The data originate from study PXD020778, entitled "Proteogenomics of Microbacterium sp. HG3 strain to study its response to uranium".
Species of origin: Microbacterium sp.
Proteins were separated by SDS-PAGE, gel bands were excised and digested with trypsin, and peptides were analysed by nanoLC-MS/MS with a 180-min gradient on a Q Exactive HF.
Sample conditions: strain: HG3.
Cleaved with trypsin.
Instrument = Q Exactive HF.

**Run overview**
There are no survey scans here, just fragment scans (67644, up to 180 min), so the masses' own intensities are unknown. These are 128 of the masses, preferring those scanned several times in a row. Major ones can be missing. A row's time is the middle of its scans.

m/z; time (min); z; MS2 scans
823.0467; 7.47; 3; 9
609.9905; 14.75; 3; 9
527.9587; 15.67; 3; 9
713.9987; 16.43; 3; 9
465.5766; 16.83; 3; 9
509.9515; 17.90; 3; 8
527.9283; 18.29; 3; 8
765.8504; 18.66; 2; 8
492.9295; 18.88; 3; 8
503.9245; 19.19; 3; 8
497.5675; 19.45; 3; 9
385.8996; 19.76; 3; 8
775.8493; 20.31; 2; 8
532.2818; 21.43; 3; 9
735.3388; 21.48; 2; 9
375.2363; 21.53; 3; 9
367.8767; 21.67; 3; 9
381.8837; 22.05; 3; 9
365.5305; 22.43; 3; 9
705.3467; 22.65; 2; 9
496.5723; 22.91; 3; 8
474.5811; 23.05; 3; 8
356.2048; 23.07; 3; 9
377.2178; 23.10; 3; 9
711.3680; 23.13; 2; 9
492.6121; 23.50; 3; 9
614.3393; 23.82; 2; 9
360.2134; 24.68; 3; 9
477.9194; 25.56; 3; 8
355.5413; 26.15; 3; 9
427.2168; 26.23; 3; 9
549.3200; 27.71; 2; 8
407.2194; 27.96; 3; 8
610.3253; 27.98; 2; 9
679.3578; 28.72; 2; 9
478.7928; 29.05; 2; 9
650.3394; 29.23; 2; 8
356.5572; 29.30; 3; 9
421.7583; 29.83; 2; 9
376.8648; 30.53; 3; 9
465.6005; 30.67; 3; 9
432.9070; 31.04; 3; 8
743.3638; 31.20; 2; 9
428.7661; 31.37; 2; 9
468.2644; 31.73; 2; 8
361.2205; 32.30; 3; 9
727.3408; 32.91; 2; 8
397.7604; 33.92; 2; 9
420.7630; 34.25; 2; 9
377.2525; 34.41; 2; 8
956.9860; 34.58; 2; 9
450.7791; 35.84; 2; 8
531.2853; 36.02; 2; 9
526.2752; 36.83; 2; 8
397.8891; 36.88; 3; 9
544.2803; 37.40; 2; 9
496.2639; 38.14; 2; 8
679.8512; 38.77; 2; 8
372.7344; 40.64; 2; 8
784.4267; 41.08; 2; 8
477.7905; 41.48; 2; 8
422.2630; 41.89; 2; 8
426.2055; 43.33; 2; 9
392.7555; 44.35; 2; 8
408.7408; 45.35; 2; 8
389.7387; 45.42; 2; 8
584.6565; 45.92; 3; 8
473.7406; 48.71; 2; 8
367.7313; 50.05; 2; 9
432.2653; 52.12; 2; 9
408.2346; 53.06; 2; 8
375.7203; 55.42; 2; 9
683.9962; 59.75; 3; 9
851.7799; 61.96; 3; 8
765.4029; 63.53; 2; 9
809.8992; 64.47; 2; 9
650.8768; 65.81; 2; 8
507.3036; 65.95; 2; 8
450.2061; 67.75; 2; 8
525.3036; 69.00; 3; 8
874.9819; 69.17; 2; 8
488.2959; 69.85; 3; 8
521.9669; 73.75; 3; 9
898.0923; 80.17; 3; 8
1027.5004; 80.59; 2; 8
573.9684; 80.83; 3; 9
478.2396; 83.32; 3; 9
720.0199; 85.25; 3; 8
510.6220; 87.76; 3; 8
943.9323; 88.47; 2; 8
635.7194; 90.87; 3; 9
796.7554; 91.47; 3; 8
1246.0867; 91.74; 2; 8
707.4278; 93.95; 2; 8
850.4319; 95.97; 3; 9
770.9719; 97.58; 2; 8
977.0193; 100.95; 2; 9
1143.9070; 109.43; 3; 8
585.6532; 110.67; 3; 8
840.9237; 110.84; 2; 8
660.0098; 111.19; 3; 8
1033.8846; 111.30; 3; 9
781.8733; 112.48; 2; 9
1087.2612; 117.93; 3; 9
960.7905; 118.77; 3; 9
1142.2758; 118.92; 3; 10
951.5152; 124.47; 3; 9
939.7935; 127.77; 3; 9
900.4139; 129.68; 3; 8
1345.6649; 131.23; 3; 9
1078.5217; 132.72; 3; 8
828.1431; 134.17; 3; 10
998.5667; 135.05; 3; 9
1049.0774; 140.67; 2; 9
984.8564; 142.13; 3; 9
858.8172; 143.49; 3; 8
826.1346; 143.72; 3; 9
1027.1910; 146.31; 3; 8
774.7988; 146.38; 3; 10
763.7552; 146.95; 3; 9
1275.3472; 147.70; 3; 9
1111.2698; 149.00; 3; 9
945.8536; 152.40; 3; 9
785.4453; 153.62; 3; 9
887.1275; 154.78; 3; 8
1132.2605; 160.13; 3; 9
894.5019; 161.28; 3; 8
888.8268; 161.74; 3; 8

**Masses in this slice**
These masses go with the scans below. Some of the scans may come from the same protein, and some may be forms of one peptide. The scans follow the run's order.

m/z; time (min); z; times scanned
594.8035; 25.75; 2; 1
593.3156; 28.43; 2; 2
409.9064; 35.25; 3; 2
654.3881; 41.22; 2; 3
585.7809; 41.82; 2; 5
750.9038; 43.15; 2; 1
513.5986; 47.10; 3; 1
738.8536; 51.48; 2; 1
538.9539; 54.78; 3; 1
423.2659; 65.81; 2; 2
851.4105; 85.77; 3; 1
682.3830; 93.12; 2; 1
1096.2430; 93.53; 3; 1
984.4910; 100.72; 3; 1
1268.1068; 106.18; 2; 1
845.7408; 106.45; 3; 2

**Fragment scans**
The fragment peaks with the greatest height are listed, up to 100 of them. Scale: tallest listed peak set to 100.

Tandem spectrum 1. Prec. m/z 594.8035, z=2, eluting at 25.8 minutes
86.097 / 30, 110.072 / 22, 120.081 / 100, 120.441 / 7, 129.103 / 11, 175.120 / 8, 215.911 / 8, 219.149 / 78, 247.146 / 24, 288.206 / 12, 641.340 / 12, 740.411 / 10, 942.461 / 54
Marked peaks:
mz,ion
120.08,imm(F)
219.15,a2
942.46,y8
86.10,imm(L/I)
247.15,b2
110.07,imm(H)
288.21,y2
641.34,y5
740.41,y6
175.12,y1
Interpretation: FVSDVSHELR (confidence 99%)
Protein: Sensor histidine kinase MtrB (F6W70_05975, A0AAD3X467, Microbacterium maritypicum)

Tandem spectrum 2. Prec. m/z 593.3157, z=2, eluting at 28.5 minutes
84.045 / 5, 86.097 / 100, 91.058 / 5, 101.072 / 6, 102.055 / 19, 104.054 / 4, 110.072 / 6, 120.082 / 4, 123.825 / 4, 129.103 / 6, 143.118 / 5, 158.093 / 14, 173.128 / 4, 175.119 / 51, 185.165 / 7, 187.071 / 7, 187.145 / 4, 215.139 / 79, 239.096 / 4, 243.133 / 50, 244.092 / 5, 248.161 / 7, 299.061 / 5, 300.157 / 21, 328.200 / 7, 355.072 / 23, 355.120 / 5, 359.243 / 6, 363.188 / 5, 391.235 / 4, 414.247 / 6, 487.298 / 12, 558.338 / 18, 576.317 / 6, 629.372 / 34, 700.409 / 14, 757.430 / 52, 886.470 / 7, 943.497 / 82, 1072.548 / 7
Marked peaks:
mz,ion
86.10,imm(L/I)
943.50,y10
215.14,a2
757.43,y8
175.12,y1
243.13,b2
629.37,y6
300.16,b3
102.06,imm(E)
558.34,y5
700.41,y7
158.09,y1-NH3
487.30,y4
886.47,y9
187.07,int. EG
1072.55,y11
101.07,imm(Q)
359.24,y3
84.05,imm(E-H2O)
244.09,int. GEG
Interpretation: LEGEGAAAQALR (confidence 99%)

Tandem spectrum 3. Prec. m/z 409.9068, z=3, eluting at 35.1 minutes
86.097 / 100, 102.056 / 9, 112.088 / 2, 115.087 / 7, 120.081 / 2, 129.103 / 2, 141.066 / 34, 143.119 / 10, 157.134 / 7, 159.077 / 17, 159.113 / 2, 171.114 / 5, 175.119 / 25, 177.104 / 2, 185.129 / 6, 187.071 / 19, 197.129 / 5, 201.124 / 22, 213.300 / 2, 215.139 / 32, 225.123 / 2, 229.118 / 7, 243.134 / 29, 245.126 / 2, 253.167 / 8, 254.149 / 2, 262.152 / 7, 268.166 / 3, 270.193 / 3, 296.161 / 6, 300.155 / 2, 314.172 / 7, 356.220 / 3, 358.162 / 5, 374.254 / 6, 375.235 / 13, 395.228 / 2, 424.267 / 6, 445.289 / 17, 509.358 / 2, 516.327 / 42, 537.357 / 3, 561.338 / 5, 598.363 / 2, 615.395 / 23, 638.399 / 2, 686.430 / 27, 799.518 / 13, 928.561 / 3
Marked peaks:
mz,ion
86.10,imm(L/I)
516.33,y5
215.14,int. IE-CO
243.13,int. IE
686.43,y7
175.12,y1
615.40,y6
201.12,int. DI-CO
187.07,b2
159.08,a2
445.29,y4
799.52,y8
143.12,int. AV-CO
102.06,imm(E)
229.12,int. DI
314.17,int. ELA
157.13,int. LA-CO
185.13,int. LA
374.25,y3
296.16,int. ELA-H2O
171.11,int. AV
358.16,int. DIE
356.22,int. IEL
928.56,y9
598.36,y6-NH3
112.09,imm(R-NH3)
300.16,b3
225.12,int. IE-H2O
Interpretation: ADIELAVAAAKR (confidence 99%)

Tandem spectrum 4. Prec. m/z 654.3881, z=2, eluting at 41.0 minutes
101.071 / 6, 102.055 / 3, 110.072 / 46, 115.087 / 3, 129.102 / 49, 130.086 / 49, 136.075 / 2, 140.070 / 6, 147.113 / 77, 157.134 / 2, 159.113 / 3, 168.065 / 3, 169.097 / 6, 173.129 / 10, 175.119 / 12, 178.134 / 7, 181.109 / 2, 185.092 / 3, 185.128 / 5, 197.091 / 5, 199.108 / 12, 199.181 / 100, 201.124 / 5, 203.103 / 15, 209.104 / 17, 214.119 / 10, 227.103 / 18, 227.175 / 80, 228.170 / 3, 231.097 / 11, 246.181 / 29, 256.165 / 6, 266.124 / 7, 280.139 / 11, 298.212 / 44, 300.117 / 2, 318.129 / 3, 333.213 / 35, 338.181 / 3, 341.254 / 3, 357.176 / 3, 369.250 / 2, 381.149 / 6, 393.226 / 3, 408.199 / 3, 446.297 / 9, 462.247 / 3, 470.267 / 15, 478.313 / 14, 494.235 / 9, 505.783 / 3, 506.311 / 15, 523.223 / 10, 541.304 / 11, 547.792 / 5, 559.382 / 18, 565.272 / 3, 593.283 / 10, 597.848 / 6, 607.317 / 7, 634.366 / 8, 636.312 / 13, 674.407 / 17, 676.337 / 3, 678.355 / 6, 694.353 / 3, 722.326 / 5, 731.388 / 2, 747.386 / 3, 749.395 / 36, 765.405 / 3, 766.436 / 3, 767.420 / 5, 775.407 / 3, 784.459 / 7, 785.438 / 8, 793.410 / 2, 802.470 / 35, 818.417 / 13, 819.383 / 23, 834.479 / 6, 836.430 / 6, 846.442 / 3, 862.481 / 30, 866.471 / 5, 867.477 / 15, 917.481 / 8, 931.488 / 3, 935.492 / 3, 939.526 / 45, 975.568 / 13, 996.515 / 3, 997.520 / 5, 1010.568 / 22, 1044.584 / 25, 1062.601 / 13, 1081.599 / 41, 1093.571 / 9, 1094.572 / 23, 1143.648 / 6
Marked peaks:
mz,ion
199.18,a2
227.18,b2
147.11,y1
129.10,y1-H2O
130.09,y1-NH3
110.07,imm(H)
939.53,y8
298.21,b3
1081.60,y10
749.40,b7
333.21,y3
802.47,y7
862.48,b8
246.18,y2
1044.58,b10-H2O
1010.57,y9
559.38,y5
674.41,y6
209.10,int. AH
470.27,y8++
506.31,b5
478.31,a5
1062.60,b10
975.57,b9
280.14,int. AAH
541.30,y10++
173.13,int. LS-CO
494.24,int. HQDL
446.30,y4
785.44,y7-NH3
634.37,b6
266.12,int. HQ
784.46,y7-H2O
597.85,y11++
101.07,imm(Q)
256.17,int. LAA
834.48,a8
1143.65,b11-H2O
381.15,int. HQD
185.13,int. LA
201.12,int. LS
393.23,y7-NH3++
408.20,int. AAHQ
505.78,y9++
357.18,int. QDL
228.17,y2-H2O
341.25,a4
181.11,int. AH-CO
731.39,b7-H2O
369.25,b4
157.13,int. LA-CO
Interpretation: LLAAHQDLLSVK (confidence 99%)
Protein: Glycosyl transferase (F6W70_07770, A0AAD4A058, Microbacterium maritypicum)

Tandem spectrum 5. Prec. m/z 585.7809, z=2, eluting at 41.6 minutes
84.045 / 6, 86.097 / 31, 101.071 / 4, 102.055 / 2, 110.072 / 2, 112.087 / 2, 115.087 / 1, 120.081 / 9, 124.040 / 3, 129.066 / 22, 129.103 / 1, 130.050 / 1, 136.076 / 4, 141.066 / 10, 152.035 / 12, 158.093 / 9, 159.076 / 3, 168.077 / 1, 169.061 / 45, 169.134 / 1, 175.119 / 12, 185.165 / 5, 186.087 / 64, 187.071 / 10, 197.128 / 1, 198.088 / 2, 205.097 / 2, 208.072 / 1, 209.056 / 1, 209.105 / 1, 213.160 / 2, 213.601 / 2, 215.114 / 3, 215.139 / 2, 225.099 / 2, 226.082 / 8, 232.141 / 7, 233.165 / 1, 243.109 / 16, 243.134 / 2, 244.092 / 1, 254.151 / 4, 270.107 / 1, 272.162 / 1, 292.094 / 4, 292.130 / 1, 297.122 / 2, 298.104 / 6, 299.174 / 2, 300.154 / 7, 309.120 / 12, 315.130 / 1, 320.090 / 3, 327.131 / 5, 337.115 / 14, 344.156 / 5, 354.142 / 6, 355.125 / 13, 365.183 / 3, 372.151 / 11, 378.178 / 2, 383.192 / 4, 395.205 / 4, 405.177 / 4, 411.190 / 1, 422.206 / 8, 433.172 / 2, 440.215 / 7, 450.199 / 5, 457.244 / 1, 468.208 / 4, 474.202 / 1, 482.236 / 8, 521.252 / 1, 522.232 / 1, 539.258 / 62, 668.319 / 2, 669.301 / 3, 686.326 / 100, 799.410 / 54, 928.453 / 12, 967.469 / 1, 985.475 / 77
Marked peaks:
mz,ion
686.33,y6
985.48,y9
186.09,b2
539.26,y5
799.41,y7
169.06,b2-NH3
86.10,imm(L/I)
243.11,b3
355.13,b4-NH3
175.12,y1
928.45,y8
372.15,b4
187.07,int. GE
120.08,imm(F)
158.09,a2
482.24,y4
226.08,b3-NH3
300.15,int. GEI
232.14,y2
354.14,b4-H2O
84.05,imm(E-H2O)
344.16,a4
136.08,imm(Y)
101.07,imm(Q)
468.21,b5-NH3
395.21,y3
215.11,a3
669.30,y6-NH3
159.08,int. GE-CO
243.13,int. EI
112.09,imm(R-NH3)
668.32,y6-H2O
215.14,int. EI-CO
378.18,y3-NH3
102.06,imm(E)
225.10,b3-H2O
297.12,int. QGE-H2O
205.10,int. FG
522.23,y5-NH3
315.13,int. QGE
967.47,y9-H2O
168.08,b2-H2O
292.13,int. FGS
521.25,y5-H2O
Interpretation: GQGEIFGSYGR (confidence 99%)
Protein: Glycosyl transferase (F6W70_07770, A0AAD4A058, Microbacterium maritypicum)

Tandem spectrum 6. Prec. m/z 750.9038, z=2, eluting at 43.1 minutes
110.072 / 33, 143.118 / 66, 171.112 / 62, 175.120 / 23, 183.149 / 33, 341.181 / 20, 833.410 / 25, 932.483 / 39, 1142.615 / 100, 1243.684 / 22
Marked peaks:
mz,ion
1142.62,y11
143.12,a2
171.11,b2
932.48,y9
833.41,y8
175.12,y1
1243.68,y12
341.18,b4-H2O
Interpretation: AVSTPIVQAAETSAR (confidence 90%)
Protein: Sensor histidine kinase MtrB (F6W70_05975, A0AAD3X467, Microbacterium maritypicum)

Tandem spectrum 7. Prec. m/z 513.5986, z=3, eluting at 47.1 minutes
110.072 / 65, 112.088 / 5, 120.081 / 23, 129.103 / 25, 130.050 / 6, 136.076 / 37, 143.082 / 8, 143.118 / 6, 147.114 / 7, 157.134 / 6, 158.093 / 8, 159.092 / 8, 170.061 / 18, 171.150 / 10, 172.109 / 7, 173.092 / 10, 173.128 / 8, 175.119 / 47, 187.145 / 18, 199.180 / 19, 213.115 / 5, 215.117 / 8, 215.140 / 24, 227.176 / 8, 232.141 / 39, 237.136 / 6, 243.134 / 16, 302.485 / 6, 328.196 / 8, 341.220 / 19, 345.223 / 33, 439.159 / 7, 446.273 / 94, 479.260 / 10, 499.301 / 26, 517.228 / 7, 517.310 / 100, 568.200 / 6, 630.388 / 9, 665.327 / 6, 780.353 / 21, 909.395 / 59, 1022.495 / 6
Marked peaks:
mz,ion
517.31,y5
446.27,y4
110.07,imm(H)
909.40,b8
175.12,y1
232.14,y2
345.22,y3
499.30,y5-H2O
215.14,a2
780.35,b7
243.13,b2
479.26,b4
173.09,int. AT
630.39,y6
215.12,y2-NH3
158.09,y1-NH3
328.20,y3-NH3
439.16,int. HGED
237.14,int. VH
665.33,b6
112.09,imm(R-NH3)
Interpretation: LEVHGEDELATLGR (confidence 99%)
Protein: Sensor histidine kinase MtrB (F6W70_05975, A0AAD3X467, Microbacterium maritypicum)

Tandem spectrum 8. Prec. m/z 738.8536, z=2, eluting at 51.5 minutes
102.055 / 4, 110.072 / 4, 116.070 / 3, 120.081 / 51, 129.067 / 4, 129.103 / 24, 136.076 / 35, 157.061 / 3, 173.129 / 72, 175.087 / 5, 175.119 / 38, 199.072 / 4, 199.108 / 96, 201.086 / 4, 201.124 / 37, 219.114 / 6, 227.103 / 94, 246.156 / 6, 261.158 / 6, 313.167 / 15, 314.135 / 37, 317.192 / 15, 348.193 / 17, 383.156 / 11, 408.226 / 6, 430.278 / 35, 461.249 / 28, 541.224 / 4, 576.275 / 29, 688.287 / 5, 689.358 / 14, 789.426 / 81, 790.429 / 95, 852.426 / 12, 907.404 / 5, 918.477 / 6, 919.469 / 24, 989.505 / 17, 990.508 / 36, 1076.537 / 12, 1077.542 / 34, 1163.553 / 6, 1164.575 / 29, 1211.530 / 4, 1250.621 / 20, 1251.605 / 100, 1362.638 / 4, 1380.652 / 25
Marked peaks:
mz,ion
199.11,a2
227.10,b2
789.43,y7
120.08,imm(F)
175.12,y1
314.14,b3
430.28,y4
989.51,y9
317.19,y3
1076.54,y10
383.16,b4-H2O
918.48,y8
246.16,y2
541.22,b6-H2O
201.09,int. AE
102.06,imm(E)
Interpretation: PESSSAEPFDLAAR (confidence 99%)

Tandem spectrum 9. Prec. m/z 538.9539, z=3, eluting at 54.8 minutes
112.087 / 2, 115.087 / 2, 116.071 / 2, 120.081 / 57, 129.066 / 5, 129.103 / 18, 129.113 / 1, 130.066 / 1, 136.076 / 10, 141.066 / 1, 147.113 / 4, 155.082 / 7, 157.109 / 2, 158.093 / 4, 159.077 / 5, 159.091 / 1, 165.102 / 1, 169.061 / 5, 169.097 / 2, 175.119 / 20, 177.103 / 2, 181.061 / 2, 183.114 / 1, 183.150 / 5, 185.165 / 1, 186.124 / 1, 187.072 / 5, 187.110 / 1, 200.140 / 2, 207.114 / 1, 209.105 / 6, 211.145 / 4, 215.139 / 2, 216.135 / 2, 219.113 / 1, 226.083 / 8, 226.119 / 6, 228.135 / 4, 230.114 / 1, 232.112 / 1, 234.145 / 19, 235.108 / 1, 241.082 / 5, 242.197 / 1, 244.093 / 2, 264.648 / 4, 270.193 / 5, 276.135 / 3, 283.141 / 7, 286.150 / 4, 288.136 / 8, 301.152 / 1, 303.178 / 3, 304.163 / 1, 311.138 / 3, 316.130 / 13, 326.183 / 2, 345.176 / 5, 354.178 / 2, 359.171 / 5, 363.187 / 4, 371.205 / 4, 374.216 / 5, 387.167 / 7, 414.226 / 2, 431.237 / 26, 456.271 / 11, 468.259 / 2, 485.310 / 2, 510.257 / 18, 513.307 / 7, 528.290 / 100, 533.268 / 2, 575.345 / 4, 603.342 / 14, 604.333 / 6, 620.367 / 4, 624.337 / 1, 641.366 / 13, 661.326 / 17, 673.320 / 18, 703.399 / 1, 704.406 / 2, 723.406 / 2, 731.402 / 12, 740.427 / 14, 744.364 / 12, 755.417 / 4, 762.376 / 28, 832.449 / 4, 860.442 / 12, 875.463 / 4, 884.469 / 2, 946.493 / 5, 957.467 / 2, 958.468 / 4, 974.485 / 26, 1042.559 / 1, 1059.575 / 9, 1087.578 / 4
Marked peaks:
mz,ion
528.29,y6
120.08,imm(F)
431.24,y5
974.49,b7
175.12,y1
603.34,b4
860.44,b6
731.40,b5
456.27,b3
1059.58,a8
226.08,int. EN-H2O
155.08,int. PG
283.14,int. PGAG
226.12,int. PGA
129.07,int. GA
270.19,b2
183.15,int. LP-CO
374.22,y4
946.49,a7
158.09,y1-NH3
755.42,y8
1087.58,b8
264.65,y6++
575.35,a4
211.15,int. LP
228.14,int. NL
832.45,a6
286.15,y3-NH3
276.14,int. FQ
303.18,y3
200.14,int. NL-CO
244.09,int. EN
112.09,imm(R-NH3)
157.11,y1-H2O
354.18,int. PGAGA
957.47,b7-NH3
242.20,a2
159.09,imm(W)
129.11,a1
Interpretation: RIWFQENLPGAGAR (confidence 99%)
Probably mixed in: KGDLVQVITGATQER, charge 3, m/z 538.97; its peaks: b2 186.12, b3 301.15, y2 304.16, b5 513.31, y4 533.27, b6 641.37, y6 661.33, b7 740.43, y7 762.38, y8 875.46

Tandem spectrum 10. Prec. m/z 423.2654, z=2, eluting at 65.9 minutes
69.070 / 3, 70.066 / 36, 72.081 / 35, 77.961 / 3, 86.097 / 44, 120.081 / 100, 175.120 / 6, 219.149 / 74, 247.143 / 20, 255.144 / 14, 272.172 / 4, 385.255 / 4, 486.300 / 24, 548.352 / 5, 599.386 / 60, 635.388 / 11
Marked peaks:
mz,ion
120.08,imm(F)
219.15,a2
599.39,y5
86.10,imm(L/I)
70.07,imm(P)
72.08,imm(V)
486.30,y4
247.14,b2
255.14,y2-NH3
175.12,y1
272.17,y2
385.26,y3
Interpretation: FVLTIPR (confidence 70%) / FVLTLPR (confidence 30%)
Protein: Sensor histidine kinase MtrB (F6W70_05975, A0AAD3X467, Microbacterium maritypicum)

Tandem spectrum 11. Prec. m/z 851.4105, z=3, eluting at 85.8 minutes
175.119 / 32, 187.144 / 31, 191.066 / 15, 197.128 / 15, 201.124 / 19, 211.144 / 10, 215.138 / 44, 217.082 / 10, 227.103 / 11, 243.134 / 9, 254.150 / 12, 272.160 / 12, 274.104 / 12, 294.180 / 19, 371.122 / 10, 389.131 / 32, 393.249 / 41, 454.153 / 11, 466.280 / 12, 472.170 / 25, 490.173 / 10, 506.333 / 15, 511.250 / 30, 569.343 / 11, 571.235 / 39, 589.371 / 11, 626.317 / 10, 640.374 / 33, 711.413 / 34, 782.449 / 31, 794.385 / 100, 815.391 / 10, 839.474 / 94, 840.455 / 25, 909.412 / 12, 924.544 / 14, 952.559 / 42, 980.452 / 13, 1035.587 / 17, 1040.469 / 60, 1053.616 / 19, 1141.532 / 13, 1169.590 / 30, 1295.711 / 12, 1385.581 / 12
Marked peaks:
mz,ion
794.39,y6
393.25,int. VPPV
571.24,b6-H2O
389.13,b4
511.25,y4
472.17,b5-H2O
294.18,int. VPP
506.33,int. PPVVL
980.45,y8
274.10,b3
909.41,y7
371.12,b4-H2O
Interpretation: TGDDTVPPVVLTM(+15.99)TQADPWSNYK selected as M+1 (confidence 90%)
Protein: Glycosyl transferase (F6W70_07770, A0AAD4A058, Microbacterium maritypicum)

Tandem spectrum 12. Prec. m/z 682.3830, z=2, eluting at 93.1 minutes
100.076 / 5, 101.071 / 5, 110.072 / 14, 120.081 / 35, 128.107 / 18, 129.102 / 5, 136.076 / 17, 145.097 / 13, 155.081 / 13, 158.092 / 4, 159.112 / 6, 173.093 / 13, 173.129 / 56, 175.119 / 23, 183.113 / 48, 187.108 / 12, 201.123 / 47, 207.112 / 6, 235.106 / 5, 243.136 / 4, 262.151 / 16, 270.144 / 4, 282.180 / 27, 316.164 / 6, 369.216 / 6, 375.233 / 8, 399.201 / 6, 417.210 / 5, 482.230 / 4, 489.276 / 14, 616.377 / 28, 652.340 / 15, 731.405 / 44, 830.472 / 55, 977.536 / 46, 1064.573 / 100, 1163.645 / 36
Marked peaks:
mz,ion
1064.57,y9
173.13,a2
830.47,y7
183.11,b2-H2O
201.12,b2
977.54,y8
731.41,y6
1163.65,y10
120.08,imm(F)
616.38,y5
282.18,b3-H2O
175.12,y1
262.15,y2
489.28,y8++
187.11,int. VS
375.23,y3
207.11,int. SF-CO
159.11,int. VS-CO
369.22,b4-H2O
235.11,int. SF
101.07,imm(Q)
158.09,y1-NH3
Interpretation: VTVSFVDQLLSR (confidence 99%)

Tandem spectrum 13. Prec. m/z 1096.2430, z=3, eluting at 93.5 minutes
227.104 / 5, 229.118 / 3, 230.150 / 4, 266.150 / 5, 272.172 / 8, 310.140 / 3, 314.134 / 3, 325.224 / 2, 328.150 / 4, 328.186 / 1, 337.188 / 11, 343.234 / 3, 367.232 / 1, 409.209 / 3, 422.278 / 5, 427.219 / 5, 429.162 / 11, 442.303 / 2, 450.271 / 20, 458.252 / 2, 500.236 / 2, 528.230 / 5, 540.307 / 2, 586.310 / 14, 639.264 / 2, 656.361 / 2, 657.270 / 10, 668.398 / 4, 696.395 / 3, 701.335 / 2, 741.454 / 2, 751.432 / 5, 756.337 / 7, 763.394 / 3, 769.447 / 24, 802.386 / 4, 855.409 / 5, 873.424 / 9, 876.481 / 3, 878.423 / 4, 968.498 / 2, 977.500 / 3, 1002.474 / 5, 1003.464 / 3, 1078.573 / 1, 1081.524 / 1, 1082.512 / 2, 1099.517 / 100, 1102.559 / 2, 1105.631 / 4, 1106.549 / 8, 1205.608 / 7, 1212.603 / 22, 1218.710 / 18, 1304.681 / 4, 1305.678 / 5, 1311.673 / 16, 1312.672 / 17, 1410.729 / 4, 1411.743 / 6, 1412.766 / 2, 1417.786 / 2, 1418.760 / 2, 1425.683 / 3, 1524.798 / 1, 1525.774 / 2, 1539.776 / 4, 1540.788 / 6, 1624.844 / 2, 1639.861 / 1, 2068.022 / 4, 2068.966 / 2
Marked peaks:
mz,ion
586.31,y4
272.17,y2
422.28,b4-H2O
802.39,y6
230.15,b2
343.23,b3
656.36,b6
458.25,y3
701.34,y5
325.22,b3-H2O
Interpretation: TKLPDTVPPAAIPTDDVEVVLPESTDQWPR (confidence 85%) / none of these (confidence 15%)
Protein: Glycosyl transferase (F6W70_07770, A0AAD4A058, Microbacterium maritypicum)

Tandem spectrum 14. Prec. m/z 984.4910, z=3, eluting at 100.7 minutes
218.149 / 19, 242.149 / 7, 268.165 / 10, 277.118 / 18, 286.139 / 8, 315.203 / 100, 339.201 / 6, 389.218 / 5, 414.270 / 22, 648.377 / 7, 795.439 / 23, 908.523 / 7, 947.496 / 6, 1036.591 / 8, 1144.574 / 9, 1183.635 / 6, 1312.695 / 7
Marked peaks:
mz,ion
315.20,y3
795.44,y7
414.27,y4
218.15,y2
277.12,int. EF
268.17,b3-H2O
1144.57,b12
286.14,int. GVE
1036.59,y9
242.15,y5-H2O++
648.38,y6
908.52,y8
1312.70,y11
1183.64,y10
389.22,y7-H2O++
Interpretation: ALTDATESAKGVETTYEFQLFFSVPAK selected as M+1 (confidence 90%)
Protein: Glycosyl transferase (F6W70_07770, A0AAD4A058, Microbacterium maritypicum)

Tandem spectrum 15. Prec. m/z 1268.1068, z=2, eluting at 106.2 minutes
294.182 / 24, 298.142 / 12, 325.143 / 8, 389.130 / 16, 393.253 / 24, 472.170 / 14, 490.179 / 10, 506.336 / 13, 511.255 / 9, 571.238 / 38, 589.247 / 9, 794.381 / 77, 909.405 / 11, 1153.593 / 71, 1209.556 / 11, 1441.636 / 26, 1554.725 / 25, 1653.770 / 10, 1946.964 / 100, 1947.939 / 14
Marked peaks:
mz,ion
1946.96,y17
794.38,y6
571.24,b6-H2O
1441.64,y12
1554.73,y13
294.18,int. VPP
393.25,int. VPPV
389.13,b4
472.17,b5-H2O
506.34,int. PPVVL
909.41,y7
1209.56,y10
1653.77,y14
490.18,b5
511.26,y4
589.25,b6
Interpretation: TGDDTVPPVVLTMTQADPWSNYK (confidence 90%)
Protein: Glycosyl transferase (F6W70_07770, A0AAD4A058, Microbacterium maritypicum)

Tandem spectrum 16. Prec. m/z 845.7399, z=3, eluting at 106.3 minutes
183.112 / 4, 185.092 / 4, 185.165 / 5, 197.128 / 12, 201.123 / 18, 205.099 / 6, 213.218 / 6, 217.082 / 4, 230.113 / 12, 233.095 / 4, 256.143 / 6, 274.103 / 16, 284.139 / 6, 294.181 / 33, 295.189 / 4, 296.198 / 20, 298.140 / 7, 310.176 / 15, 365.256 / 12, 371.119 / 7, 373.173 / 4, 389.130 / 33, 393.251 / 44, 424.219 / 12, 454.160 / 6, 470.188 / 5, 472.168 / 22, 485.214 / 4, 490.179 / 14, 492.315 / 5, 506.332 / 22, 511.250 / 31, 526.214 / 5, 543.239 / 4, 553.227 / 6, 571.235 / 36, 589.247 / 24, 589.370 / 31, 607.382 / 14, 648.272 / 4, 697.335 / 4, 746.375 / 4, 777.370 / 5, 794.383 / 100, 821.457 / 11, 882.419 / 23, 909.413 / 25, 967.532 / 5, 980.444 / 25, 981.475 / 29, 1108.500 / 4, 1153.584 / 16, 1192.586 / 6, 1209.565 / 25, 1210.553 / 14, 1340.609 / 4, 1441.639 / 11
Same neutral mass as scan 15, at another charge and at about the same time. Recurring here: that scan's b4, b5, b6, y4, y6, y7, y10 and y12.
Marked peaks:
mz,ion
794.38,y6
393.25,int. VPPV
571.24,b6-H2O
389.13,b4
294.18,int. VPP
511.25,y4
981.48,b10
1209.57,y10
980.44,y8
909.41,y7
589.25,b6
882.42,b9
472.17,b5-H2O
506.33,int. PPVVL
296.20,int. PVV
201.12,int. TV
274.10,b3
310.18,y2
607.38,int. PPVVLT
490.18,b5
197.13,int. VP
230.11,int. TQ
424.22,y3
1441.64,y12
371.12,b4-H2O
284.14,int. PW
256.14,int. PW-CO
205.10,int. TM-CO
697.34,y5
217.08,int. DT
1108.50,y9
1340.61,y11
183.11,int. TV-H2O
648.27,int. PWSNY
485.21,int. PWSN
233.10,int. TM
Interpretation: TGDDTVPPVVLTMTQADPWSNYK (confidence 99%)
Protein: Glycosyl transferase (F6W70_07770, A0AAD4A058, Microbacterium maritypicum)

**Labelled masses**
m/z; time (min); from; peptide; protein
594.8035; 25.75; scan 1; FVSDVSHELR; Sensor histidine kinase MtrB (A0AAD3X467)
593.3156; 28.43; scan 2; LEGEGAAAQALR; -
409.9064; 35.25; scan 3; ADIELAVAAAKR; -
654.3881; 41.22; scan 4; LLAAHQDLLSVK; Glycosyl transferase (A0AAD4A058)
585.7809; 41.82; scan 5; GQGEIFGSYGR; Glycosyl transferase (A0AAD4A058)
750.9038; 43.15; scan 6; AVSTPIVQAAETSAR; Sensor histidine kinase MtrB (A0AAD3X467)
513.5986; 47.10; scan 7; LEVHGEDELATLGR; Sensor histidine kinase MtrB (A0AAD3X467)
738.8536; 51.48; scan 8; PESSSAEPFDLAAR; -
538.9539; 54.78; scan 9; RIWFQENLPGAGAR; -
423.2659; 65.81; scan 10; FVLTIPR (I or L uncertain); Sensor histidine kinase MtrB (A0AAD3X467)
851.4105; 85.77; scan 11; TGDDTVPPVVLTM(+15.99)TQADPWSNYK selected as M+1; Glycosyl transferase (A0AAD4A058)
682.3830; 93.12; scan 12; VTVSFVDQLLSR; -
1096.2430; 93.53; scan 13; TKLPDTVPPAAIPTDDVEVVLPESTDQWPR; Glycosyl transferase (A0AAD4A058)
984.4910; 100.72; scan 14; ALTDATESAKGVETTYEFQLFFSVPAK selected as M+1; Glycosyl transferase (A0AAD4A058)
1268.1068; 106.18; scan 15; TGDDTVPPVVLTMTQADPWSNYK; Glycosyl transferase (A0AAD4A058)
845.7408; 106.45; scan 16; TGDDTVPPVVLTMTQADPWSNYK; Glycosyl transferase (A0AAD4A058)

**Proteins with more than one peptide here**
- Scans 1, 6, 7 and 10: 4 peptides of Sensor histidine kinase MtrB (F6W70_05975, A0AAD3X467, Microbacterium maritypicum). These scans cover residues 233-247, 257-270, 296-305 and 508-514 of its 559 residues.
- Scans 4, 5, 11, 13, 14, 15 and 16: 5 peptides of Glycosyl transferase (F6W70_07770, A0AAD4A058, Microbacterium maritypicum). These scans cover residues 66-76, 409-438, 446-468, 613-639 and 647-658 of its 661 residues.